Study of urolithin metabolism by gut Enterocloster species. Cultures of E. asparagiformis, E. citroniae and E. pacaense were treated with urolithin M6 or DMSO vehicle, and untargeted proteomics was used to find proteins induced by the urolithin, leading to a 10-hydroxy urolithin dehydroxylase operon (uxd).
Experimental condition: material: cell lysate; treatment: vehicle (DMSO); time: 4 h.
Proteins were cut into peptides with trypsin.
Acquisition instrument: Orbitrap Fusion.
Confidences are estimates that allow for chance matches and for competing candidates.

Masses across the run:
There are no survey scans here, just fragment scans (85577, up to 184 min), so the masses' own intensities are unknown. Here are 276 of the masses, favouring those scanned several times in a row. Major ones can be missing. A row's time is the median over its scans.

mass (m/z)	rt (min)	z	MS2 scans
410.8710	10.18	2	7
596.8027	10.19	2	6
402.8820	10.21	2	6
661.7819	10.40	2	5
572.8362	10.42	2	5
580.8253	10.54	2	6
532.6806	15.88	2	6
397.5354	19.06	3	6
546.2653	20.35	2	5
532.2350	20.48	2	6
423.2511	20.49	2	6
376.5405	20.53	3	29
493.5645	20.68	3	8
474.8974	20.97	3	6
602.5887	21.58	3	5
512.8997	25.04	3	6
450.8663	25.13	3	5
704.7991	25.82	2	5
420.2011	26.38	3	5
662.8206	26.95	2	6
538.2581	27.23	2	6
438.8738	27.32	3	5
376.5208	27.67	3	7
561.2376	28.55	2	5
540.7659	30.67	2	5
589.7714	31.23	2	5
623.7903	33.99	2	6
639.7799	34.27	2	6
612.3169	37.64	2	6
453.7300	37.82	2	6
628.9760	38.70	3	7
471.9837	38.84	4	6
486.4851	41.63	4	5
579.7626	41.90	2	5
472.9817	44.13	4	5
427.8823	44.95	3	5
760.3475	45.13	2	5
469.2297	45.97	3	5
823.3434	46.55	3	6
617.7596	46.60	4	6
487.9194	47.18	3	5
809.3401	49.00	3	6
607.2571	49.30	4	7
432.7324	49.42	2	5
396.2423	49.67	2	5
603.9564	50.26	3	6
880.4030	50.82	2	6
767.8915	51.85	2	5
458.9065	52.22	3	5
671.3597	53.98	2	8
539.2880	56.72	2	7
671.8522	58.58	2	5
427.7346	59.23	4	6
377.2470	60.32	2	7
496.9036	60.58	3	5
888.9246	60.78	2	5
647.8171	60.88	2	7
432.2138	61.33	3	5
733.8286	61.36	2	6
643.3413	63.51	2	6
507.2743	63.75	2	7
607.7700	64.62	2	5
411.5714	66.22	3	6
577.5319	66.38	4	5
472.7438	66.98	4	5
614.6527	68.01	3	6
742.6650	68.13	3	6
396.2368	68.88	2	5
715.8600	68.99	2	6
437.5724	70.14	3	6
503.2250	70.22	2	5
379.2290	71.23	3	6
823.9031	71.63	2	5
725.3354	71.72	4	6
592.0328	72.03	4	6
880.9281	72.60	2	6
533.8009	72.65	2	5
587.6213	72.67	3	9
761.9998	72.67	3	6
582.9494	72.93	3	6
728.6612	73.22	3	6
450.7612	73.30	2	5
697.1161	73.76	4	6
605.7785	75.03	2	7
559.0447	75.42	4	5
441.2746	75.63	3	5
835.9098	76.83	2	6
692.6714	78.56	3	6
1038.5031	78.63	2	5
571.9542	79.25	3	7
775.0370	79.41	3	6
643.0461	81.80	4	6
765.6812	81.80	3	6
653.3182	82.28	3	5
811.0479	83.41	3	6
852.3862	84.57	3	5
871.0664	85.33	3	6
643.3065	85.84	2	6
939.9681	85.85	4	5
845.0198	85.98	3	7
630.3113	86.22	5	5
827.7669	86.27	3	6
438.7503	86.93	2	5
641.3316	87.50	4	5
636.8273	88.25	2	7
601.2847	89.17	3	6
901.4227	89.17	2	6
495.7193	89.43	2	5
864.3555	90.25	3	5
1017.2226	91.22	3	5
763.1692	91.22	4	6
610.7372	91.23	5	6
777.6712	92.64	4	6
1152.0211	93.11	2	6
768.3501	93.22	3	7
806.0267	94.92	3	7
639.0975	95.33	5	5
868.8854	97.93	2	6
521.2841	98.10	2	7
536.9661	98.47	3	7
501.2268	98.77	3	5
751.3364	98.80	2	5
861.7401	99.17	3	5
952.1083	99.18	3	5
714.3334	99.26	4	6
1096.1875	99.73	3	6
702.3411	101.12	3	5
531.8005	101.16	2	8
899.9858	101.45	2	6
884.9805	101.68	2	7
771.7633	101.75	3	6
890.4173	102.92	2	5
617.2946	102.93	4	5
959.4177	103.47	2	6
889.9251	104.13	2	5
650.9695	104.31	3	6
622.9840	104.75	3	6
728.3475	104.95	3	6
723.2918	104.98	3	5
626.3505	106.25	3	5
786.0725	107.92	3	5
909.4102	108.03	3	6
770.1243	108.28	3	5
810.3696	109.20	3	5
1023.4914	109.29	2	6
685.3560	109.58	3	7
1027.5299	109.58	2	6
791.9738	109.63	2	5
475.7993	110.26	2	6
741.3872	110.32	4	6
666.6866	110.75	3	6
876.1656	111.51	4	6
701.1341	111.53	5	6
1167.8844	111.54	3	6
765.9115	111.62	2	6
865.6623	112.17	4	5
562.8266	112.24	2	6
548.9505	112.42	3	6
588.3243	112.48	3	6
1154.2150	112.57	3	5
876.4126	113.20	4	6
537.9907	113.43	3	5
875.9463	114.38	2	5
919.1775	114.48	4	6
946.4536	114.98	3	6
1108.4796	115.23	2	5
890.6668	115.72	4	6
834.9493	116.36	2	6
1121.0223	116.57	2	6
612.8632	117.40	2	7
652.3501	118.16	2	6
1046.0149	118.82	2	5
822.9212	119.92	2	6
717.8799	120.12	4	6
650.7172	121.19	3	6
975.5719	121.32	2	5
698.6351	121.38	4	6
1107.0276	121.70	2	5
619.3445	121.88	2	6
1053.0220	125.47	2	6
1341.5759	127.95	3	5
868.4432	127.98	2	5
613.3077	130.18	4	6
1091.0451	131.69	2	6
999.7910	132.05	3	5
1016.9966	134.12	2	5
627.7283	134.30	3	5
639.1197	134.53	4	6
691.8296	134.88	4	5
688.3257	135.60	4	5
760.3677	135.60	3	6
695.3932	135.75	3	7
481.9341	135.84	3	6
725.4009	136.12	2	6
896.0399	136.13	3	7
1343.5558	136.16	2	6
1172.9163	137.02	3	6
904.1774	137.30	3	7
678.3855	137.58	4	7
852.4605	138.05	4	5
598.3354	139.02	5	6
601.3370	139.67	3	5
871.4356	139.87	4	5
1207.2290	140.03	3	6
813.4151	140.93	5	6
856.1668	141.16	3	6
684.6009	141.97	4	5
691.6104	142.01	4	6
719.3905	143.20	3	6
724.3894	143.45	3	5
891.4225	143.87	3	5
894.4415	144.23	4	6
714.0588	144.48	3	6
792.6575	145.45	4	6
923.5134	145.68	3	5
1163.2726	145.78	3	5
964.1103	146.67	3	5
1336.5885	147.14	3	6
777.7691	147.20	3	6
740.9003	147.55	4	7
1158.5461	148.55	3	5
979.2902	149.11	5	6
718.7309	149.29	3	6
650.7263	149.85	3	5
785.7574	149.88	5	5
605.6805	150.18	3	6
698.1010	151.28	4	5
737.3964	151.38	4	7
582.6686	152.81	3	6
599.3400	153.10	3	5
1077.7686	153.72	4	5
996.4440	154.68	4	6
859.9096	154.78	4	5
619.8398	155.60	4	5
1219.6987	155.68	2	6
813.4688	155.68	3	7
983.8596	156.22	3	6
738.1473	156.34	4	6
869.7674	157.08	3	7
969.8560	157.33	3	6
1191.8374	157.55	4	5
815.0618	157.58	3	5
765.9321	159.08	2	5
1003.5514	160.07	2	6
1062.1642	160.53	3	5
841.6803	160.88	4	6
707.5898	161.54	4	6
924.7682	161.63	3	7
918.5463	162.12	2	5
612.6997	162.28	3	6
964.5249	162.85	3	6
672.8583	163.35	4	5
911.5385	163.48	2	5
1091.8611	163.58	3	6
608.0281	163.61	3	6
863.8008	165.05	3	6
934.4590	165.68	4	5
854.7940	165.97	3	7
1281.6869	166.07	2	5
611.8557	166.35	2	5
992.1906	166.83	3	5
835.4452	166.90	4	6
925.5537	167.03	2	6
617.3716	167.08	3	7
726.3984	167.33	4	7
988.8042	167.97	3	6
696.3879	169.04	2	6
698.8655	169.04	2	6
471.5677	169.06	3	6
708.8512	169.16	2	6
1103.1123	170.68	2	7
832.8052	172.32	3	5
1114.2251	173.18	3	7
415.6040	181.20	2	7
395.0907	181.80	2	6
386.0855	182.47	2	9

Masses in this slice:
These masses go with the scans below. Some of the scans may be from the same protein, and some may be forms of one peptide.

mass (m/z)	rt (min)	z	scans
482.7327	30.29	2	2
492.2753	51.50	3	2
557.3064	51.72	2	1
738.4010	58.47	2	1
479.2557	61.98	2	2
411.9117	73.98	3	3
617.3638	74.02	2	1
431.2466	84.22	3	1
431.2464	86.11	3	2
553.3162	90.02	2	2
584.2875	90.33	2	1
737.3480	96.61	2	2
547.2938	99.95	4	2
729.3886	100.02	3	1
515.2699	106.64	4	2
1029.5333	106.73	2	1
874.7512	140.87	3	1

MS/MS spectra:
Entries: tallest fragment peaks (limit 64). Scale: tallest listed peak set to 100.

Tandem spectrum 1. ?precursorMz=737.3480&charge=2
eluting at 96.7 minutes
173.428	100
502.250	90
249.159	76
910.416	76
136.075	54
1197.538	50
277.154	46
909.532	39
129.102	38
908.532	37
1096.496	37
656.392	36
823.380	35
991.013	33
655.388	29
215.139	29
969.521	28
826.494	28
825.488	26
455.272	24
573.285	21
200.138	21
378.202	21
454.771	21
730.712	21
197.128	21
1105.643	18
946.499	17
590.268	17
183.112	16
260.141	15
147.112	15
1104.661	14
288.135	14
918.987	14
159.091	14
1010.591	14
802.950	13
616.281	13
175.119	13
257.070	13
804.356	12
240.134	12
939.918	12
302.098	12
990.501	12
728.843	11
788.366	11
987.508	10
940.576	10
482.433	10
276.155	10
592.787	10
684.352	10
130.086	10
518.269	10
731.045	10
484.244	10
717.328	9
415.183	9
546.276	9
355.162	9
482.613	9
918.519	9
Possible peptides: {"YLTWSSYAPEEK": "firm, 99%"}
Labelled peaks: 147.112 = y(1), 276.155 = y(2), 502.250 = y(4), 573.285 = y(5), 823.380 = y(7), 910.416 = y(8), 1096.496 = y(9), 1197.538 = y(10), 277.154 = b(2), 378.202 = b(3), 129.102 = y(1)-H2O, 130.086 = y(1)-NH3, 484.244 = y(4)-H2O, 590.268 = y(10)-H2O²⁺, 546.276 = b(4)-H2O, 249.159 = a(2), 728.843 = p-NH3²⁺, 197.128 = internal LT-H2O, 215.139 = internal LT, 260.141 = internal TW-CO, 288.135 = internal TW, 136.075 = Y immonium, 159.091 = W immonium

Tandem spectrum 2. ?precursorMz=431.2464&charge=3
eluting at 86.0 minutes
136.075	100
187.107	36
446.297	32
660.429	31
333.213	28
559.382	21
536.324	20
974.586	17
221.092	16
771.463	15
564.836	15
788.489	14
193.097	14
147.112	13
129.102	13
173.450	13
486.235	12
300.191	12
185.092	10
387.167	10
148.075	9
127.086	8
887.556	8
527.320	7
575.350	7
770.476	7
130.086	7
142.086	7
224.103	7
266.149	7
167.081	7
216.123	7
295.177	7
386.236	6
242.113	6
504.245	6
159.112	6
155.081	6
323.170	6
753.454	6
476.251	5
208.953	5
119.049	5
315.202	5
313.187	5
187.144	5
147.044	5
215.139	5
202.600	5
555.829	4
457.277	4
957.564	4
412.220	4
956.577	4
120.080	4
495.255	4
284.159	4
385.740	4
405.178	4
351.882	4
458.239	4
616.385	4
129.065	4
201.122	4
Possible peptides: {"YGPSVQTLLK(cm)K": "fair, 75%"}
Labelled peaks: 147.112 = y(1), 333.213 = y(2), 446.297 = y(3), 559.382 = y(4), 660.429 = y(5), 788.489 = y(6), 887.556 = y(7), 974.586 = y(8), 536.324 = y(9)²⁺, 564.836 = y(10)²⁺, 221.092 = b(2), 405.178 = b(4), 504.245 = b(5), 129.102 = y(1)-H2O, 130.086 = y(1)-NH3, 315.202 = y(2)-H2O, 215.139 = y(3)-NH3²⁺, 770.476 = y(6)-H2O, 771.463 = y(6)-NH3, 385.740 = y(6)-H2O²⁺, 386.236 = y(6)-NH3²⁺, 956.577 = y(8)-H2O, 957.564 = y(8)-NH3, 527.320 = y(9)-H2O²⁺, 555.829 = y(10)-H2O²⁺, 387.167 = b(4)-H2O, 486.235 = b(5)-H2O, 193.097 = a(2), 476.251 = a(5), 127.086 = internal GP-CO, 155.081 = internal GP, 159.112 = internal SV-CO, 167.081 = internal PS-H2O, 185.092 = internal PS, 187.107 = internal SV, 224.103 = internal GPS-H2O, 242.113 = internal GPS, 266.149 = internal PSV-H2O, 284.159 = internal PSV, 300.191 = internal LK(cm), 412.220 = internal PSVQ, 136.075 = Y immonium

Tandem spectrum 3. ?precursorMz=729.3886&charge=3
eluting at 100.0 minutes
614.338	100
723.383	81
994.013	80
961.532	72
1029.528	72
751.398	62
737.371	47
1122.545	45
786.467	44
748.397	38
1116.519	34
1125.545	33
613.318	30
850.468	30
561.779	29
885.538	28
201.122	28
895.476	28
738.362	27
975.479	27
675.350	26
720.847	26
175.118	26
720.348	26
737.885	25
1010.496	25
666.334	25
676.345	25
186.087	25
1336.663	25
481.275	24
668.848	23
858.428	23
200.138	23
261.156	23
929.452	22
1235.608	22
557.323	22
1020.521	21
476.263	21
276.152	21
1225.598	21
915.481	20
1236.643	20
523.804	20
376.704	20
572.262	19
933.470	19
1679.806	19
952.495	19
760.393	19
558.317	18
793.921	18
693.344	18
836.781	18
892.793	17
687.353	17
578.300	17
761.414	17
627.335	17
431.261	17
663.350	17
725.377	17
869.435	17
Possible peptides: {"KASALEIHTLC[+58.0055]PLHGPVWR": "good, 90%"}
Labelled peaks: 175.118 = y(1), 557.323 = y(4), 614.338 = y(5), 751.398 = y(6), 961.532 = y(8), 481.275 = y(8)²⁺, 1122.545 = y(9), 561.779 = y(9)²⁺, 1336.663 = y(11), 668.848 = y(11)²⁺, 737.371 = y(12)²⁺, 793.921 = y(13)²⁺, 858.428 = y(14)²⁺, 994.013 = y(17)²⁺, 1029.528 = y(18)²⁺, 200.138 = b(2), 850.468 = b(8), 476.263 = b(9)²⁺, 613.318 = b(11)²⁺, 1020.521 = y(18)-H2O²⁺, 523.804 = b(10)-H2O²⁺, 723.383 = p-H2O³⁺

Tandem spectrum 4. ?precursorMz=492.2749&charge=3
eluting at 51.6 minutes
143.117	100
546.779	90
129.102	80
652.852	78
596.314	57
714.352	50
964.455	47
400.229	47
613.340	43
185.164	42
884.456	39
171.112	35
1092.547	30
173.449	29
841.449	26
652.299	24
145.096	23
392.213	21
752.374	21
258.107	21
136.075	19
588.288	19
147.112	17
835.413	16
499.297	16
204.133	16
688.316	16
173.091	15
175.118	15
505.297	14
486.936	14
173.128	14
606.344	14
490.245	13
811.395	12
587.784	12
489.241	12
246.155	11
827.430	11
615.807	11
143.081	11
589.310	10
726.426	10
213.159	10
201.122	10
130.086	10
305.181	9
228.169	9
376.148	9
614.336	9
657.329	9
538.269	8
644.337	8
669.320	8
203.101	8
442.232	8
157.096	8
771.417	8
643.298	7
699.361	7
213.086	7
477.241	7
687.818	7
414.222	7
Possible peptides: {"AVIVKENDTLSTGK": "firm, 99%"}
Labelled peaks: 147.112 = y(1), 204.133 = y(2), 305.181 = y(3), 392.213 = y(4), 505.297 = y(5), 606.344 = y(6), 835.413 = y(8), 964.455 = y(9), 1092.547 = y(10), 546.779 = y(10)²⁺, 596.314 = y(11)²⁺, 652.852 = y(12)²⁺, 171.112 = b(2), 129.102 = y(1)-H2O, 130.086 = y(1)-NH3, 589.310 = y(6)-NH3, 538.269 = y(10)-NH3²⁺, 644.337 = y(12)-NH3²⁺, 143.117 = a(2), 173.128 = internal LS-CO, 185.164 = internal VI-CO, 201.122 = internal LS, 213.159 = internal VI, 228.169 = internal VK

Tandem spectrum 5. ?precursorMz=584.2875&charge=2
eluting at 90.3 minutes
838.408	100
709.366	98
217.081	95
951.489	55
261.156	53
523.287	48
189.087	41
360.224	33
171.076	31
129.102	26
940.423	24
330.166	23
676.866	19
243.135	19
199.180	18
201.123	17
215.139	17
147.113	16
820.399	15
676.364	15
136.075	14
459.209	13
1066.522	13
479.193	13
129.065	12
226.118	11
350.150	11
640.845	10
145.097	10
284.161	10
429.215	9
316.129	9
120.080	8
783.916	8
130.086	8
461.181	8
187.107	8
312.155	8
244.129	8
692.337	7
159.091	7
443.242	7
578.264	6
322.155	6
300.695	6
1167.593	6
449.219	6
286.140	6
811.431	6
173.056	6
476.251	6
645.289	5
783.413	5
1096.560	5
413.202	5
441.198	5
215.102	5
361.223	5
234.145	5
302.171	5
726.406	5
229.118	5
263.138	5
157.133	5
Possible peptides: {"TDIEWYVNK": "firm, 99%"}
Labelled peaks: 147.113 = y(1), 261.156 = y(2), 360.224 = y(3), 523.287 = y(4), 709.366 = y(5), 838.408 = y(6), 951.489 = y(7), 476.251 = y(7)²⁺, 1066.522 = y(8), 217.081 = b(2), 330.166 = b(3), 459.209 = b(4), 645.289 = b(5), 129.102 = y(1)-H2O, 130.086 = y(1)-NH3, 244.129 = y(2)-NH3, 692.337 = y(5)-NH3, 820.399 = y(6)-H2O, 312.155 = b(3)-H2O, 441.198 = b(4)-H2O, 189.087 = a(2), 302.171 = a(3), 201.123 = internal DI-CO, 215.139 = internal IE-CO, 229.118 = internal DI, 243.135 = internal IE, 263.138 = internal YV, 316.129 = internal EW, 322.155 = internal WY-CO, 350.150 = internal WY, 429.215 = internal IEW, 449.219 = internal WYV, 461.181 = internal EWY-H2O, 479.193 = internal EWY, 578.264 = internal EWYV, 136.075 = Y immonium, 159.091 = W immonium

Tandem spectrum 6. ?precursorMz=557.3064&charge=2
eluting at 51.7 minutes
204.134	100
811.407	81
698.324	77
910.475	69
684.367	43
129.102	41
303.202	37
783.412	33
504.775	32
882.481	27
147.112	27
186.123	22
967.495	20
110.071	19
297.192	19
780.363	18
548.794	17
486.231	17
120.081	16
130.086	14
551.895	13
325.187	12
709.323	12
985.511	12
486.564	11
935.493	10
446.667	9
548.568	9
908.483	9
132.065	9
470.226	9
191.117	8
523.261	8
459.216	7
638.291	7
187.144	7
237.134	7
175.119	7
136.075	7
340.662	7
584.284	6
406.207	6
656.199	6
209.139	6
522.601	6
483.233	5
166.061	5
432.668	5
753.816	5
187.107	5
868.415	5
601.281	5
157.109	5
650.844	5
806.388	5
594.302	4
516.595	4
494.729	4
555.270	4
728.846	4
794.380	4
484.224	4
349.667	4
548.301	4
Possible peptides: {"RYYTNIVGK": "firm, 99%"}
Labelled peaks: 147.112 = y(1), 204.134 = y(2), 303.202 = y(3), 483.233 = b(3), 584.284 = b(4), 698.324 = b(5), 349.667 = b(5)²⁺, 811.407 = b(6), 406.207 = b(6)²⁺, 910.475 = b(7), 967.495 = b(8), 129.102 = y(1)-H2O, 130.086 = y(1)-NH3, 186.123 = y(2)-H2O, 187.107 = y(2)-NH3, 340.662 = b(5)-H2O²⁺, 794.380 = b(6)-NH3, 783.412 = a(6), 882.481 = a(7), 548.301 = p-H2O²⁺, 548.794 = p-NH3²⁺, 136.075 = Y immonium

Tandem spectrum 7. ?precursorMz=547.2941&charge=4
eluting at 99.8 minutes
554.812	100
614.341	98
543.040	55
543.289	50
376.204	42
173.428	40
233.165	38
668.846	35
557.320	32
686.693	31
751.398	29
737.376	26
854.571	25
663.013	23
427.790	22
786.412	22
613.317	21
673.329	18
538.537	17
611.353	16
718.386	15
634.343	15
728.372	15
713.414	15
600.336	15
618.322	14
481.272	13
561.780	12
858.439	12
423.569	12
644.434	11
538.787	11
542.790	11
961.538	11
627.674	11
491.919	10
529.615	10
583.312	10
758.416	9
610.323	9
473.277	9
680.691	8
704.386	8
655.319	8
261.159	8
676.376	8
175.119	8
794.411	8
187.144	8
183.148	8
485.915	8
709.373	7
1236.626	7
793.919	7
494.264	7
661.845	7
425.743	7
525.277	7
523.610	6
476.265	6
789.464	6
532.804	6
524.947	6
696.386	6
The same neutral mass as scan 3, at another charge and at about the same time. The peaks in common include that scan's y(6), y(8), y(8)²⁺, y(9)²⁺, y(11)²⁺, y(12)²⁺, y(13)²⁺ and y(14)²⁺.
Possible peptides: {"KASALEIHTLC[+58.0055]PLHGPVWR": "good, 90%"}
Labelled peaks: 175.119 = y(1), 557.320 = y(4), 614.341 = y(5), 751.398 = y(6), 376.204 = y(6)²⁺, 961.538 = y(8), 481.272 = y(8)²⁺, 561.780 = y(9)²⁺, 618.322 = y(10)²⁺, 668.846 = y(11)²⁺, 737.376 = y(12)²⁺, 491.919 = y(12)³⁺, 793.919 = y(13)²⁺, 529.615 = y(13)³⁺, 858.439 = y(14)²⁺, 610.323 = y(15)³⁺, 663.013 = y(17)³⁺, 686.693 = y(18)³⁺, 600.336 = b(6), 713.414 = b(7), 425.743 = b(8)²⁺, 476.265 = b(9)²⁺, 532.804 = b(10)²⁺, 613.317 = b(11)²⁺, 661.845 = b(12)²⁺, 718.386 = b(13)²⁺, 524.947 = b(14)³⁺, 728.372 = y(12)-H2O²⁺, 583.312 = b(6)-NH3, 709.373 = b(13)-H2O²⁺, 542.790 = p-H2O⁴⁺, 543.040 = p-NH3⁴⁺, 525.277 = b(14)³⁺ isotope, 543.289 = p-NH3⁴⁺ isotope

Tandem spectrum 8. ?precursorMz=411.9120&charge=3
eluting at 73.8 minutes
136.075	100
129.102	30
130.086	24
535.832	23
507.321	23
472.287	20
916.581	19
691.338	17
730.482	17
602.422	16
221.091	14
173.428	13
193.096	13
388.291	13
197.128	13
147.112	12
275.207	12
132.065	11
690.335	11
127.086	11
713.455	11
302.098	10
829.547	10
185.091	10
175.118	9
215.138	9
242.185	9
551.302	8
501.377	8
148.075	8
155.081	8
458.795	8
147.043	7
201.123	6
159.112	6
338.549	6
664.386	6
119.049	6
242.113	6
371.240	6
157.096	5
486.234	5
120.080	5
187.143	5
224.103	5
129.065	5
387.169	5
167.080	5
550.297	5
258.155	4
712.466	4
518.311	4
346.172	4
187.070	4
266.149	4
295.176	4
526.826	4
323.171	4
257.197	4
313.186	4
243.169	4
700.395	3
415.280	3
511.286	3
Possible peptides: {"YGPSVQTLLKK": "firm, 99%"}
Labelled peaks: 147.112 = y(1), 275.207 = y(2), 388.291 = y(3), 501.377 = y(4), 602.422 = y(5), 730.482 = y(6), 829.547 = y(7), 415.280 = y(7)²⁺, 916.581 = y(8), 458.795 = y(8)²⁺, 507.321 = y(9)²⁺, 338.549 = y(9)³⁺, 535.832 = y(10)²⁺, 221.091 = b(2), 129.102 = y(1)-H2O, 130.086 = y(1)-NH3, 257.197 = y(2)-H2O, 712.466 = y(6)-H2O, 713.455 = y(6)-NH3, 526.826 = y(10)-H2O²⁺, 387.169 = b(4)-H2O, 486.234 = b(5)-H2O, 193.096 = a(2), 127.086 = internal GP-CO, 155.081 = internal GP, 157.096 = internal PS-CO, 167.080 = internal PS-H2O, 185.091 = internal PS, 187.143 = internal TL-CO, 197.128 = internal TL-H2O, 215.138 = internal TL, 224.103 = internal GPS-H2O, 242.113 = internal GPS, 242.185 = internal LK, 136.075 = Y immonium

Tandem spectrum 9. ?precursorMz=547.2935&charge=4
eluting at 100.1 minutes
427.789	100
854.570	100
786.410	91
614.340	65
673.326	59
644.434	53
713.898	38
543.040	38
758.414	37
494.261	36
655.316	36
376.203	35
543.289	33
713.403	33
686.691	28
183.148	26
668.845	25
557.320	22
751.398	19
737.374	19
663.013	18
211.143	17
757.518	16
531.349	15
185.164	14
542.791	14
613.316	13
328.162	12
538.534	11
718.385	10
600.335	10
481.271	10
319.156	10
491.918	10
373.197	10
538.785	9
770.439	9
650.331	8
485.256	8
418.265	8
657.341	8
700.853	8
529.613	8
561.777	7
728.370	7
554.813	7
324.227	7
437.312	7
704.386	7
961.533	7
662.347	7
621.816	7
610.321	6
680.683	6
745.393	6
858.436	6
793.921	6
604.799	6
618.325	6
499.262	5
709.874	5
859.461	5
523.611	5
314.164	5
The same neutral mass as scan 3, in a different charge state and at about the same time. Shared peaks include that scan's y(6), y(8), y(8)²⁺, y(9)²⁺, y(11)²⁺, y(12)²⁺, y(13)²⁺ and y(14)²⁺.
Possible peptides: {"KASALEIHTLC[+58.0055]PLHGPVWR": "good, 90%"}
Labelled peaks: 557.320 = y(4), 614.340 = y(5), 751.398 = y(6), 376.203 = y(6)²⁺, 961.533 = y(8), 481.271 = y(8)²⁺, 561.777 = y(9)²⁺, 618.325 = y(10)²⁺, 668.845 = y(11)²⁺, 737.374 = y(12)²⁺, 491.918 = y(12)³⁺, 793.921 = y(13)²⁺, 529.613 = y(13)³⁺, 858.436 = y(14)²⁺, 610.321 = y(15)³⁺, 663.013 = y(17)³⁺, 686.691 = y(18)³⁺, 600.335 = b(6), 613.316 = b(11)²⁺, 718.385 = b(13)²⁺, 728.370 = y(12)-H2O²⁺, 604.799 = b(11)-NH3²⁺, 709.874 = b(13)-NH3²⁺, 542.791 = p-H2O⁴⁺, 543.040 = p-NH3⁴⁺, 543.289 = p-NH3⁴⁺ isotope

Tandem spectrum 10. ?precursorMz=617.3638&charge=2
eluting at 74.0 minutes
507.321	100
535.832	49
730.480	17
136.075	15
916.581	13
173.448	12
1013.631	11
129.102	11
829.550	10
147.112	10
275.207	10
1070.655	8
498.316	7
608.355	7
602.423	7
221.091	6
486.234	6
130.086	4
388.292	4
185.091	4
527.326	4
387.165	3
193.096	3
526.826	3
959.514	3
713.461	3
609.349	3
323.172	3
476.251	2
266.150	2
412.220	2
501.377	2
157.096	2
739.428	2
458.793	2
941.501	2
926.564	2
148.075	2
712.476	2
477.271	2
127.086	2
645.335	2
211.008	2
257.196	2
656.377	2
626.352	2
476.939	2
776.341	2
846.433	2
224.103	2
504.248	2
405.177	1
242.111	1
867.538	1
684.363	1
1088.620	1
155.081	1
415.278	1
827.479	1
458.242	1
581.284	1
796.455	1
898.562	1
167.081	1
The same neutral mass as scan 8, at another charge and at about the same time. Shared peaks include that scan's y(5), y(6), y(7), y(7)²⁺, y(8), y(8)²⁺, y(9)²⁺ and y(10)²⁺.
Possible peptides: {"YGPSVQTLLKK": "firm, 99%"}
Labelled peaks: 147.112 = y(1), 275.207 = y(2), 388.292 = y(3), 501.377 = y(4), 602.423 = y(5), 730.480 = y(6), 829.550 = y(7), 415.278 = y(7)²⁺, 916.581 = y(8), 458.793 = y(8)²⁺, 1013.631 = y(9), 507.321 = y(9)²⁺, 1070.655 = y(10), 535.832 = y(10)²⁺, 221.091 = b(2), 405.177 = b(4), 504.248 = b(5), 846.433 = b(8), 959.514 = b(9), 129.102 = y(1)-H2O, 130.086 = y(1)-NH3, 257.196 = y(2)-H2O, 712.476 = y(6)-H2O, 713.461 = y(6)-NH3, 898.562 = y(8)-H2O, 498.316 = y(9)-H2O²⁺, 526.826 = y(10)-H2O²⁺, 387.165 = b(4)-H2O, 486.234 = b(5)-H2O, 941.501 = b(9)-H2O, 193.096 = a(2), 476.251 = a(5), 608.355 = p-H2O²⁺, 127.086 = internal GP-CO, 155.081 = internal GP, 157.096 = internal PS-CO, 167.081 = internal PS-H2O, 185.091 = internal PS, 224.103 = internal GPS-H2O, 242.111 = internal GPS, 412.220 = internal PSVQ, 626.352 = internal PSVQTL, 136.075 = Y immonium, 527.326 = y(10)-H2O²⁺ isotope

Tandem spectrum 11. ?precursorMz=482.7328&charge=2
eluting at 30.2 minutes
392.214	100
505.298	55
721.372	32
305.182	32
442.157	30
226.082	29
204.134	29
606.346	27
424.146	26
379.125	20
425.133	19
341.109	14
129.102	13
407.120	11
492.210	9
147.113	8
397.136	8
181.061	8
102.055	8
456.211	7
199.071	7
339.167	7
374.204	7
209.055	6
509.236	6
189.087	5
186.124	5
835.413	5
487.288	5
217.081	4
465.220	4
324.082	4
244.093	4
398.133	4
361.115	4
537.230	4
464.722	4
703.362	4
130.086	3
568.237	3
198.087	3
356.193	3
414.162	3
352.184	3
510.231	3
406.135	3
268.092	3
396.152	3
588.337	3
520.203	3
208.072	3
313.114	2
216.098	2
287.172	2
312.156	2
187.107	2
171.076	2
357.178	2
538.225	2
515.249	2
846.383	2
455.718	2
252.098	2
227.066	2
Against scan 4, the neutral mass is about 510.35 Da lighter. Recurring here: that scan's y(1), y(2), y(3), y(4), y(5), y(6) and y(8).
Possible peptides: {"ENDTLSTGK": "firm, 99%"}
Labelled peaks: 147.113 = y(1), 204.134 = y(2), 305.182 = y(3), 392.214 = y(4), 505.298 = y(5), 606.346 = y(6), 721.372 = y(7), 835.413 = y(8), 244.093 = b(2), 129.102 = y(1)-H2O, 130.086 = y(1)-NH3, 186.124 = y(2)-H2O, 187.107 = y(2)-NH3, 287.172 = y(3)-H2O, 374.204 = y(4)-H2O, 487.288 = y(5)-H2O, 588.337 = y(6)-H2O, 703.362 = y(7)-H2O, 352.184 = y(7)-H2O²⁺, 226.082 = b(2)-H2O, 227.066 = b(2)-NH3, 341.109 = b(3)-H2O, 442.157 = b(4)-H2O, 102.055 = a(1), 216.098 = a(2), 171.076 = internal ST-H2O, 189.087 = internal ST, 199.071 = internal DT-H2O, 217.081 = internal DT

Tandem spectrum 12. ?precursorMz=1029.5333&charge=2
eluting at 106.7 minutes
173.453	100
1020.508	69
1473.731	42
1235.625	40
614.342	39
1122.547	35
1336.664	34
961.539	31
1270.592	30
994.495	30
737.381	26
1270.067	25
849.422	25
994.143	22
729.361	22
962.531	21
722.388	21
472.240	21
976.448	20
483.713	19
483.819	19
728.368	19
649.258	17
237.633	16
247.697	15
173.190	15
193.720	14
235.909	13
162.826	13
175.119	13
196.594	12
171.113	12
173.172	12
Against scan 3, this peptide measures about 128.09 Da lighter. Shared peaks include scan 3's y(1), y(5), y(8), y(9), y(11) and y(12)²⁺. Moved by the same mass: that scan's b(8) to 722.388 (b(7) here).
Possible peptides: {"ASALEIHTLC[+58.0055]PLHGPVWR": "good, 90%"}
Labelled peaks: 175.119 = y(1), 614.342 = y(5), 961.539 = y(8), 1122.547 = y(9), 1235.625 = y(10), 1336.664 = y(11), 1473.731 = y(12), 737.381 = y(12)²⁺, 472.240 = b(5), 722.388 = b(7), 849.422 = b(16)²⁺, 728.368 = y(12)-H2O²⁺, 1020.508 = p-H2O²⁺

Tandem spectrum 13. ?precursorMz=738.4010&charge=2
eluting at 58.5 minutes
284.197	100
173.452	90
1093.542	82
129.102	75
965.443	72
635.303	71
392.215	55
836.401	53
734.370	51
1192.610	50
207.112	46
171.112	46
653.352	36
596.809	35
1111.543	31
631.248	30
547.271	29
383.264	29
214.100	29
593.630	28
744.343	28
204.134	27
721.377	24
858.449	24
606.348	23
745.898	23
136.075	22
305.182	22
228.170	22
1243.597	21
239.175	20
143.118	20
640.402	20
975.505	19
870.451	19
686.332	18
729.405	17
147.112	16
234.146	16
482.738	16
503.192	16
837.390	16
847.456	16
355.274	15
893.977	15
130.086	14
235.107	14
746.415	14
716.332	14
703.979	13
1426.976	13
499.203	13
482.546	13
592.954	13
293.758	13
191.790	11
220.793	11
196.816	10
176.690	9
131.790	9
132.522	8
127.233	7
Against scan 4, the neutral mass is about 0.98 Da heavier. Shared peaks include that scan's b(2), y(1), y(2), y(3), y(4) and y(6). Moved by the same mass, divided by the ion's charge: scan 4's y(8) to 836.401, y(9) to 965.443, y(10) to 1093.542, y(10)²⁺ to 547.271, y(11)²⁺ to 596.809.
Possible peptides: {"AVIVKEN(deam)DTLSTGK": "firm, 99%"}
Labelled peaks: 147.112 = y(1), 204.134 = y(2), 305.182 = y(3), 392.215 = y(4), 606.348 = y(6), 721.377 = y(7), 836.401 = y(8), 965.443 = y(9), 1093.542 = y(10), 547.271 = y(10)²⁺, 1192.610 = y(11), 596.809 = y(11)²⁺, 653.352 = y(12)²⁺, 171.112 = b(2), 284.197 = b(3), 383.264 = b(4), 640.402 = b(6), 870.451 = b(8), 129.102 = y(1)-H2O, 130.086 = y(1)-NH3, 143.118 = a(2), 355.274 = a(4), 729.405 = p-H2O²⁺, 228.170 = internal VK

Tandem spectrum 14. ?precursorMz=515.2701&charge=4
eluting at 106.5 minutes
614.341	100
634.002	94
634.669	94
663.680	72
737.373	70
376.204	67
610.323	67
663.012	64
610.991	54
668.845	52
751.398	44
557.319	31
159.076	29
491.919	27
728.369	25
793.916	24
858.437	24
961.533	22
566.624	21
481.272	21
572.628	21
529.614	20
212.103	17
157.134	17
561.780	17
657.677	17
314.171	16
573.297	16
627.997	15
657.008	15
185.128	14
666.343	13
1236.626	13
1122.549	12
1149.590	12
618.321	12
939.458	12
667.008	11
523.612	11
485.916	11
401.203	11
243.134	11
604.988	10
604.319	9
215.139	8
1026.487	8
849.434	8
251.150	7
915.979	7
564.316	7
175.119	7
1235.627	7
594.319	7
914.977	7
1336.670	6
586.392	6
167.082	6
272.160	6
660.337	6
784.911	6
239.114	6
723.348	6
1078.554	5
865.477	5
Same neutral mass as scan 12, in a different charge state and at about the same time. Shared peaks include that scan's b(16)²⁺, y(1), y(5), y(8), y(9), y(10), y(11) and y(12)²⁺.
Possible peptides: {"ASALEIHTLC[+58.0055]PLHGPVWR": "good, 90%"}
Labelled peaks: 175.119 = y(1), 557.319 = y(4), 614.341 = y(5), 751.398 = y(6), 376.204 = y(6)²⁺, 961.533 = y(8), 481.272 = y(8)²⁺, 1122.549 = y(9), 561.780 = y(9)²⁺, 1235.627 = y(10), 618.321 = y(10)²⁺, 1336.670 = y(11), 668.845 = y(11)²⁺, 737.373 = y(12)²⁺, 491.919 = y(12)³⁺, 793.916 = y(13)²⁺, 529.614 = y(13)³⁺, 858.437 = y(14)²⁺, 572.628 = y(14)³⁺, 914.977 = y(15)²⁺, 610.323 = y(15)³⁺, 634.002 = y(16)³⁺, 663.012 = y(17)³⁺, 159.076 = b(2), 849.434 = b(16)²⁺, 566.624 = b(16)³⁺, 660.337 = y(11)-NH3²⁺, 728.369 = y(12)-H2O²⁺, 784.911 = y(13)-H2O²⁺, 212.103 = b(3)-H2O, 157.134 = internal AL-CO, 185.128 = internal AL, 215.139 = internal TL, 239.114 = internal HT, 243.134 = internal LE, 251.150 = internal IH, 272.160 = internal SAL, 314.171 = internal ALE, 401.203 = internal SALE

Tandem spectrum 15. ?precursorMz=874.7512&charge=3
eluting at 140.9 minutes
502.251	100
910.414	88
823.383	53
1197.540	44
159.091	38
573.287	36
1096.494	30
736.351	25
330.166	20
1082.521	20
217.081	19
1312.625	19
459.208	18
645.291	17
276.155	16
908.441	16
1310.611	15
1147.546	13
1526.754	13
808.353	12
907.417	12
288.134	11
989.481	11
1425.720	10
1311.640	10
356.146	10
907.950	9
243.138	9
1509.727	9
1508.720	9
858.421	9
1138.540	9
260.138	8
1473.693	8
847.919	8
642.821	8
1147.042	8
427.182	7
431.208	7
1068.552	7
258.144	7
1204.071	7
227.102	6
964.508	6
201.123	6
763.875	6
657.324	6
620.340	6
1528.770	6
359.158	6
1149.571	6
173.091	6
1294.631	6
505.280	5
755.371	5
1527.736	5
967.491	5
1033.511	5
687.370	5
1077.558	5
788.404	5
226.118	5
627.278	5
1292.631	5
Compared with scan 1, this peptide measures about 1148.55 Da heavier. Shared peaks include that scan's y(2), y(4), y(5), y(7), y(8), y(9) and y(10). Shifted by that mass: that scan's b(3) to 1526.754 (b(12) here).
Possible peptides: {"TDIEWYVNKYLTWSSYAPEEK": "firm, 99%"}
Labelled peaks: 276.155 = y(2), 502.251 = y(4), 573.287 = y(5), 736.351 = y(6), 823.383 = y(7), 910.414 = y(8), 1096.494 = y(9), 1197.540 = y(10), 1473.693 = y(12), 858.421 = y(14)²⁺, 907.950 = y(15)²⁺, 989.481 = y(16)²⁺, 1082.521 = y(17)²⁺, 1147.042 = y(18)²⁺, 217.081 = b(2), 330.166 = b(3), 459.208 = b(4), 645.291 = b(5), 808.353 = b(6), 907.417 = b(7), 1312.625 = b(10), 1526.754 = b(12), 763.875 = b(12)²⁺, 258.144 = y(2)-H2O, 1138.540 = y(18)-NH3²⁺, 627.278 = b(5)-H2O, 1509.727 = b(12)-NH3, 755.371 = b(12)-NH3²⁺, 847.919 = b(13)-H2O²⁺, 227.102 = internal PE, 260.138 = internal TW-CO, 288.134 = internal TW, 356.146 = internal PEE, 427.182 = internal APEE, 505.280 = internal YVNK, 159.091 = W immonium, 1147.546 = y(18)²⁺ isotope

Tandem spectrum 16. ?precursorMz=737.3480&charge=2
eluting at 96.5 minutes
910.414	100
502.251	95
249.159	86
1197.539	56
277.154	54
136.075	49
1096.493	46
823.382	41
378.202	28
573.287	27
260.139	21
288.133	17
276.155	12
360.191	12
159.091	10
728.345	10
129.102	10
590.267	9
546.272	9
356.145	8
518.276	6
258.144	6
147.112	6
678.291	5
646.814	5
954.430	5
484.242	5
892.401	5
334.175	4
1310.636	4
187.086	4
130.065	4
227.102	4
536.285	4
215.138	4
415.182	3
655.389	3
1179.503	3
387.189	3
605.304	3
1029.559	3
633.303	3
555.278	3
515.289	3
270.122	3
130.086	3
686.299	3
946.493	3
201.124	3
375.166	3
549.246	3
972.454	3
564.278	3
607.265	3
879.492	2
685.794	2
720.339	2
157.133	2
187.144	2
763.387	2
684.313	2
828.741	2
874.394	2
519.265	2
Same precursor as scan 1 and at about the same time. Shared peaks include scan 1's y(1), y(2), y(4), y(5), y(7), y(8), y(9) and y(10).
Possible peptides: {"YLTWSSYAPEEK": "firm, 99%"}
Labelled peaks: 147.112 = y(1), 276.155 = y(2), 502.251 = y(4), 573.287 = y(5), 823.382 = y(7), 910.414 = y(8), 1096.493 = y(9), 1197.539 = y(10), 1310.636 = y(11), 277.154 = b(2), 378.202 = b(3), 564.278 = b(4), 972.454 = b(8), 129.102 = y(1)-H2O, 130.086 = y(1)-NH3, 258.144 = y(2)-H2O, 387.189 = y(3)-H2O, 484.242 = y(4)-H2O, 555.278 = y(5)-H2O, 892.401 = y(8)-H2O, 590.267 = y(10)-H2O²⁺, 646.814 = y(11)-H2O²⁺, 360.191 = b(3)-H2O, 546.272 = b(4)-H2O, 633.303 = b(5)-H2O, 720.339 = b(6)-H2O, 954.430 = b(8)-H2O, 249.159 = a(2), 536.285 = a(4), 728.345 = p-H2O²⁺, 187.144 = internal LT-CO, 215.138 = internal LT, 227.102 = internal PE, 260.139 = internal TW-CO, 270.122 = internal TW-H2O, 288.133 = internal TW, 356.145 = internal PEE, 375.166 = internal TWS, 136.075 = Y immonium, 159.091 = W immonium

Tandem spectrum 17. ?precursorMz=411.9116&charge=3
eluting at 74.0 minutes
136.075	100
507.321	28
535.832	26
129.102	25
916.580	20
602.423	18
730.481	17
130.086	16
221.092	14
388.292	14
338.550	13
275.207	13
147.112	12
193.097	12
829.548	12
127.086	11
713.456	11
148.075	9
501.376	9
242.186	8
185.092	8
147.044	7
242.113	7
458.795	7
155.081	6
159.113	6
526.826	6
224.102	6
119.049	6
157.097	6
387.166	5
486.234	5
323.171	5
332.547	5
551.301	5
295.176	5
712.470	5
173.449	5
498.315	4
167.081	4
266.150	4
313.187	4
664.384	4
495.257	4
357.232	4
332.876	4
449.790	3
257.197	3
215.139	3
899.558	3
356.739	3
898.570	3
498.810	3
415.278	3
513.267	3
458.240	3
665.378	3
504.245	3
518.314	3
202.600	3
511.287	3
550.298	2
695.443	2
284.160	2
The same neutral mass as scan 10, in a different charge state and at about the same time. Shared peaks include scan 10's y(5), y(6), y(7), y(7)²⁺, y(8), y(8)²⁺, y(9)²⁺ and y(10)²⁺.
Possible peptides: {"YGPSVQTLLKK": "firm, 99%"}
Labelled peaks: 147.112 = y(1), 275.207 = y(2), 388.292 = y(3), 501.376 = y(4), 602.423 = y(5), 730.481 = y(6), 829.548 = y(7), 415.278 = y(7)²⁺, 916.580 = y(8), 458.795 = y(8)²⁺, 507.321 = y(9)²⁺, 338.550 = y(9)³⁺, 535.832 = y(10)²⁺, 221.092 = b(2), 504.245 = b(5), 129.102 = y(1)-H2O, 130.086 = y(1)-NH3, 257.197 = y(2)-H2O, 712.470 = y(6)-H2O, 713.456 = y(6)-NH3, 356.739 = y(6)-H2O²⁺, 357.232 = y(6)-NH3²⁺, 898.570 = y(8)-H2O, 899.558 = y(8)-NH3, 449.790 = y(8)-H2O²⁺, 498.315 = y(9)-H2O²⁺, 498.810 = y(9)-NH3²⁺, 526.826 = y(10)-H2O²⁺, 387.166 = b(4)-H2O, 486.234 = b(5)-H2O, 193.097 = a(2), 127.086 = internal GP-CO, 155.081 = internal GP, 157.097 = internal PS-CO, 167.081 = internal PS-H2O, 185.092 = internal PS, 215.139 = internal TL, 224.102 = internal GPS-H2O, 242.113 = internal GPS, 242.186 = internal LK, 266.150 = internal PSV-H2O, 284.160 = internal PSV, 513.267 = internal PSVQT, 136.075 = Y immonium

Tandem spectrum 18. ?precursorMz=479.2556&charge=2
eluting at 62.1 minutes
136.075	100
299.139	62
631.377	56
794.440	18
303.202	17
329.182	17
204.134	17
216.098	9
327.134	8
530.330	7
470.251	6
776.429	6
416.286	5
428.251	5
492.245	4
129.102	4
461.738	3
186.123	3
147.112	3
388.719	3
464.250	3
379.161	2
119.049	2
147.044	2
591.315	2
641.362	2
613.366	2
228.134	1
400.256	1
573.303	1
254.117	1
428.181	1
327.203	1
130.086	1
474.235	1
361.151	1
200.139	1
Relative to scan 6, this peptide measures about 156.10 Da lighter. Shared peaks include scan 6's y(1), y(2) and y(3). Moved by the same mass: scan 6's b(3) to 327.134 (b(2) here), b(4) to 428.181 (b(3) here).
Possible peptides: {"YYTNIVGK": "firm, 99%"}
Labelled peaks: 147.112 = y(1), 204.134 = y(2), 303.202 = y(3), 416.286 = y(4), 530.330 = y(5), 631.377 = y(6), 794.440 = y(7), 327.134 = b(2), 428.181 = b(3), 129.102 = y(1)-H2O, 130.086 = y(1)-NH3, 186.123 = y(2)-H2O, 613.366 = y(6)-H2O, 776.429 = y(7)-H2O, 388.719 = y(7)-H2O²⁺, 299.139 = a(2), 470.251 = p-H2O²⁺, 200.139 = internal NI-CO, 216.098 = internal TN, 228.134 = internal NI, 327.203 = internal NIV, 329.182 = internal TNI, 361.151 = internal YTN-H2O, 379.161 = internal YTN, 428.251 = internal TNIV, 492.245 = internal YTNI, 136.075 = Y immonium

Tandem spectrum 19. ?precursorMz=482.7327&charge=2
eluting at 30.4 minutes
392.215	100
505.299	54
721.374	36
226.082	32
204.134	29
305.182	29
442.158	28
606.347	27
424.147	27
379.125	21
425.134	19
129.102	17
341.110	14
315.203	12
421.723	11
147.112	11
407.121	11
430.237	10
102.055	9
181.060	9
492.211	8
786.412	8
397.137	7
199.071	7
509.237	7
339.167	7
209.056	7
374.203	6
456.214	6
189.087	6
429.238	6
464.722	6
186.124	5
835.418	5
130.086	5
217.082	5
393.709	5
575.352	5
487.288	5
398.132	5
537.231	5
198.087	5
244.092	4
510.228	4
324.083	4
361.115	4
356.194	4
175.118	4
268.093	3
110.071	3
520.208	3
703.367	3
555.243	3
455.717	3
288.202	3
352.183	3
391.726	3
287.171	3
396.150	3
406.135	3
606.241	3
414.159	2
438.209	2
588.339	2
The same precursor as scan 11 and at about the same time. Shared peaks include that scan's y(1), y(2), y(3), y(4), y(5), y(6), y(7) and y(8).
Possible peptides: {"ENDTLSTGK": "firm, 99%"}
Labelled peaks: 147.112 = y(1), 204.134 = y(2), 305.182 = y(3), 392.215 = y(4), 505.299 = y(5), 606.347 = y(6), 721.374 = y(7), 835.418 = y(8), 244.092 = b(2), 129.102 = y(1)-H2O, 130.086 = y(1)-NH3, 186.124 = y(2)-H2O, 287.171 = y(3)-H2O, 374.203 = y(4)-H2O, 487.288 = y(5)-H2O, 588.339 = y(6)-H2O, 703.367 = y(7)-H2O, 352.183 = y(7)-H2O²⁺, 226.082 = b(2)-H2O, 341.110 = b(3)-H2O, 442.158 = b(4)-H2O, 555.243 = b(5)-H2O, 102.055 = a(1), 189.087 = internal ST, 199.071 = internal DT-H2O, 217.082 = internal DT

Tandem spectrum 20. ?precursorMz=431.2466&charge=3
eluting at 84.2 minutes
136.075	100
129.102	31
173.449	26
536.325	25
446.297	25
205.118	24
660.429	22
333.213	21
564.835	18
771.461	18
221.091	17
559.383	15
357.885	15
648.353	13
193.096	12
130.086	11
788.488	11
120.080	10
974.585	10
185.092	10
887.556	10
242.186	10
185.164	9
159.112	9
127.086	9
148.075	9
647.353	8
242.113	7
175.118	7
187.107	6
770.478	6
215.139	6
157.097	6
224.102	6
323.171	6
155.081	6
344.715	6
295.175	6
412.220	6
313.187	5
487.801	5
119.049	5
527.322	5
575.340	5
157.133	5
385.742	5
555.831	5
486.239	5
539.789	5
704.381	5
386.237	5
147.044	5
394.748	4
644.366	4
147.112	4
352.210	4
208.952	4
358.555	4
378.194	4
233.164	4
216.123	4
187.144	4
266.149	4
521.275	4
Compared with scan 8, the neutral mass is about 58.00 Da heavier. Recurring here: scan 8's b(2) and y(1). Moved by the same mass: scan 8's y(2) to 333.213, y(3) to 446.297, y(4) to 559.383, y(5) to 660.429, y(6) to 788.488.
Possible peptides: {"YGPSVQTLLK(cm)K": "fair, 70%"}
Labelled peaks: 147.112 = y(1), 333.213 = y(2), 446.297 = y(3), 559.383 = y(4), 660.429 = y(5), 788.488 = y(6), 394.748 = y(6)²⁺, 887.556 = y(7), 974.585 = y(8), 487.801 = y(8)²⁺, 536.325 = y(9)²⁺, 357.885 = y(9)³⁺, 564.835 = y(10)²⁺, 221.091 = b(2), 129.102 = y(1)-H2O, 130.086 = y(1)-NH3, 215.139 = y(3)-NH3²⁺, 770.478 = y(6)-H2O, 771.461 = y(6)-NH3, 385.742 = y(6)-H2O²⁺, 386.237 = y(6)-NH3²⁺, 527.322 = y(9)-H2O²⁺, 555.831 = y(10)-H2O²⁺, 486.239 = b(5)-H2O, 193.096 = a(2), 127.086 = internal GP-CO, 155.081 = internal GP, 157.097 = internal PS-CO, 159.112 = internal SV-CO, 185.092 = internal PS, 187.107 = internal SV, 224.102 = internal GPS-H2O, 242.113 = internal GPS, 412.220 = internal PSVQ, 136.075 = Y immonium

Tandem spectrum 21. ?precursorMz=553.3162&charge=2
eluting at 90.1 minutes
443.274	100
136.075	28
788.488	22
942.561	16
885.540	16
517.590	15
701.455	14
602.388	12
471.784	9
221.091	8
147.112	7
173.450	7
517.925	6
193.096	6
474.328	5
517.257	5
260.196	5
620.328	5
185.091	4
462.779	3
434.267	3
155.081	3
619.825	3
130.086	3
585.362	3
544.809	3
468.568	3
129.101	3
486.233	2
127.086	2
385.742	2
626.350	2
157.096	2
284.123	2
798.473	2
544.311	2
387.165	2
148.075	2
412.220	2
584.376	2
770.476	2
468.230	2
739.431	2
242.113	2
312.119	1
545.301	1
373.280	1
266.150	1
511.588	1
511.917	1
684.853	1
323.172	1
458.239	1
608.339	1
Compared with scan 17, this peptide measures about 128.10 Da lighter. Recurring here: scan 17's b(2) and y(1). Shifted by that mass: that scan's y(3) to 260.196 (y(2) here), y(4) to 373.280 (y(3) here), y(5) to 474.328 (y(4) here), y(6) to 602.388 (y(5) here), y(7) to 701.455 (y(6) here).
Possible peptides: {"YGPSVQTLLK": "firm, 99%"}
Labelled peaks: 147.112 = y(1), 260.196 = y(2), 373.280 = y(3), 474.328 = y(4), 602.388 = y(5), 701.455 = y(6), 788.488 = y(7), 885.540 = y(8), 443.274 = y(8)²⁺, 942.561 = y(9), 471.784 = y(9)²⁺, 221.091 = b(2), 129.101 = y(1)-H2O, 130.086 = y(1)-NH3, 584.376 = y(5)-H2O, 585.362 = y(5)-NH3, 770.476 = y(7)-H2O, 385.742 = y(7)-H2O²⁺, 434.267 = y(8)-H2O²⁺, 462.779 = y(9)-H2O²⁺, 387.165 = b(4)-H2O, 486.233 = b(5)-H2O, 193.096 = a(2), 544.311 = p-H2O²⁺, 127.086 = internal GP-CO, 155.081 = internal GP, 157.096 = internal PS-CO, 185.091 = internal PS, 242.113 = internal GPS, 412.220 = internal PSVQ, 626.350 = internal PSVQTL, 136.075 = Y immonium, 544.809 = p-H2O²⁺ isotope

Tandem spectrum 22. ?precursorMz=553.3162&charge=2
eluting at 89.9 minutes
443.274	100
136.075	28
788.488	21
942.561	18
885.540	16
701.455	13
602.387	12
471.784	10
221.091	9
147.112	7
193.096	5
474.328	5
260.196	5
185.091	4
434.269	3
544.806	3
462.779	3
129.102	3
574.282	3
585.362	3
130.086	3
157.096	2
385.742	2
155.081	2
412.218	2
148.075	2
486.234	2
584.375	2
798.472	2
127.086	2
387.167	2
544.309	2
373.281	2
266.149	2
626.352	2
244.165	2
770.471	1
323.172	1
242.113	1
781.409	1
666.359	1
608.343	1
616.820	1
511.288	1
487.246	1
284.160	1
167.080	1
Same precursor as scan 21 and at about the same time. Shared peaks include that scan's y(4), y(5), y(6), y(7), y(8), y(8)²⁺, y(9) and y(9)²⁺.
Possible peptides: {"YGPSVQTLLK": "firm, 99%"}
Labelled peaks: 147.112 = y(1), 260.196 = y(2), 373.281 = y(3), 474.328 = y(4), 602.387 = y(5), 701.455 = y(6), 788.488 = y(7), 885.540 = y(8), 443.274 = y(8)²⁺, 942.561 = y(9), 471.784 = y(9)²⁺, 221.091 = b(2), 129.102 = y(1)-H2O, 130.086 = y(1)-NH3, 584.375 = y(5)-H2O, 585.362 = y(5)-NH3, 770.471 = y(7)-H2O, 385.742 = y(7)-H2O²⁺, 434.269 = y(8)-H2O²⁺, 462.779 = y(9)-H2O²⁺, 387.167 = b(4)-H2O, 486.234 = b(5)-H2O, 193.096 = a(2), 544.309 = p-H2O²⁺, 544.806 = p-NH3²⁺, 127.086 = internal GP-CO, 155.081 = internal GP, 157.096 = internal PS-CO, 167.080 = internal PS-H2O, 185.091 = internal PS, 242.113 = internal GPS, 266.149 = internal PSV-H2O, 284.160 = internal PSV, 412.218 = internal PSVQ, 626.352 = internal PSVQTL, 136.075 = Y immonium

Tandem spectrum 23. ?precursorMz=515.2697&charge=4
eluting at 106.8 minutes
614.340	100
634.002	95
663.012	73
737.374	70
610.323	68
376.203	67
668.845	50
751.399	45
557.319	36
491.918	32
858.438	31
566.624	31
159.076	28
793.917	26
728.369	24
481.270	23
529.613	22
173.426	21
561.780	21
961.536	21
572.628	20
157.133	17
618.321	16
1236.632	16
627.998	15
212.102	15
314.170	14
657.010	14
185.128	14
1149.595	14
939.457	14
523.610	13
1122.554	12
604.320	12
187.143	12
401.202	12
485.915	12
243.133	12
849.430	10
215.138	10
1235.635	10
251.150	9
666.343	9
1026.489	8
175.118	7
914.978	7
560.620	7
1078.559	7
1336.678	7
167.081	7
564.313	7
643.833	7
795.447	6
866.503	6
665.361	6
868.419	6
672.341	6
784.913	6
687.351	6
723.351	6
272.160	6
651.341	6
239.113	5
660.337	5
Same precursor as scan 14 and at about the same time. Recurring here: that scan's y(13)²⁺, y(13)³⁺, y(14)²⁺, y(14)³⁺, y(15)²⁺, y(15)³⁺, y(16)³⁺ and y(17)³⁺.
Possible peptides: {"ASALEIHTLC[+58.0055]PLHGPVWR": "good, 90%"}
Labelled peaks: 175.118 = y(1), 557.319 = y(4), 614.340 = y(5), 751.399 = y(6), 376.203 = y(6)²⁺, 961.536 = y(8), 481.270 = y(8)²⁺, 1122.554 = y(9), 561.780 = y(9)²⁺, 1235.635 = y(10), 618.321 = y(10)²⁺, 1336.678 = y(11), 668.845 = y(11)²⁺, 737.374 = y(12)²⁺, 491.918 = y(12)³⁺, 793.917 = y(13)²⁺, 529.613 = y(13)³⁺, 858.438 = y(14)²⁺, 572.628 = y(14)³⁺, 914.978 = y(15)²⁺, 610.323 = y(15)³⁺, 634.002 = y(16)³⁺, 663.012 = y(17)³⁺, 159.076 = b(2), 849.430 = b(16)²⁺, 566.624 = b(16)³⁺, 660.337 = y(11)-NH3²⁺, 728.369 = y(12)-H2O²⁺, 784.913 = y(13)-H2O²⁺, 212.102 = b(3)-H2O, 157.133 = internal AL-CO, 185.128 = internal AL, 187.143 = internal TL-CO, 215.138 = internal TL, 239.113 = internal HT, 243.133 = internal LE, 251.150 = internal IH, 272.160 = internal SAL, 314.170 = internal ALE, 401.202 = internal SALE

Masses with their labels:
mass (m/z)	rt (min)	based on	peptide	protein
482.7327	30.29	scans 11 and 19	ENDTLSTGK	Flavorubredoxin (A0A3E2VFB8)
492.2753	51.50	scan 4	AVIVKENDTLSTGK	Flavorubredoxin (A0A3E2VFB8)
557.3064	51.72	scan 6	RYYTNIVGK	Flavorubredoxin (A0A3E2VFB8)
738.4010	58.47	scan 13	AVIVKEN(deam)DTLSTGK	Flavorubredoxin (A0A3E2VFB8)
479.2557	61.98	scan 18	YYTNIVGK	Flavorubredoxin (A0A3E2VFB8)
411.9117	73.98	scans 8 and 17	YGPSVQTLLKK	Flavorubredoxin (A0A3E2VFB8)
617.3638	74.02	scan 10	YGPSVQTLLKK	Flavorubredoxin (A0A3E2VFB8)
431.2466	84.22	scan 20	YGPSVQTLLK(cm)K (uncertain)	Flavorubredoxin (A0A3E2VFB8), if the peptide is right
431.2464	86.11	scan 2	YGPSVQTLLK(cm)K (uncertain)	Flavorubredoxin (A0A3E2VFB8), if the peptide is right
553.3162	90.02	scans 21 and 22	YGPSVQTLLK	Flavorubredoxin (A0A3E2VFB8)
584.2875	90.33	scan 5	TDIEWYVNK	Flavorubredoxin (A0A3E2VFB8)
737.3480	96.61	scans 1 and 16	YLTWSSYAPEEK	Flavorubredoxin (A0A3E2VFB8)
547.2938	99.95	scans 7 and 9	KASALEIHTLC[+58.0055]PLHGPVWR	Flavorubredoxin (A0A3E2VFB8)
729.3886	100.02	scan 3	KASALEIHTLC[+58.0055]PLHGPVWR	Flavorubredoxin (A0A3E2VFB8)
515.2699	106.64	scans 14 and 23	ASALEIHTLC[+58.0055]PLHGPVWR	Flavorubredoxin (A0A3E2VFB8)
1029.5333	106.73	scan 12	ASALEIHTLC[+58.0055]PLHGPVWR	Flavorubredoxin (A0A3E2VFB8)
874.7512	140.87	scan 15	TDIEWYVNKYLTWSSYAPEEK	Flavorubredoxin (A0A3E2VFB8)

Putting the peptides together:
- Scans 1, 3, 4, 5, 6, 7, 8, 9, 10, 11, 12, 13, 14, 15, 16, 17, 18, 19, 21, 22 and 23: 11 peptides of Flavorubredoxin (ABID13_000168, A0A3E2VFB8, Enterocloster citroniae). These scans cover residues 123-136 and 196-254 of its 400 residues. Scans 2 and 20 may belong here too.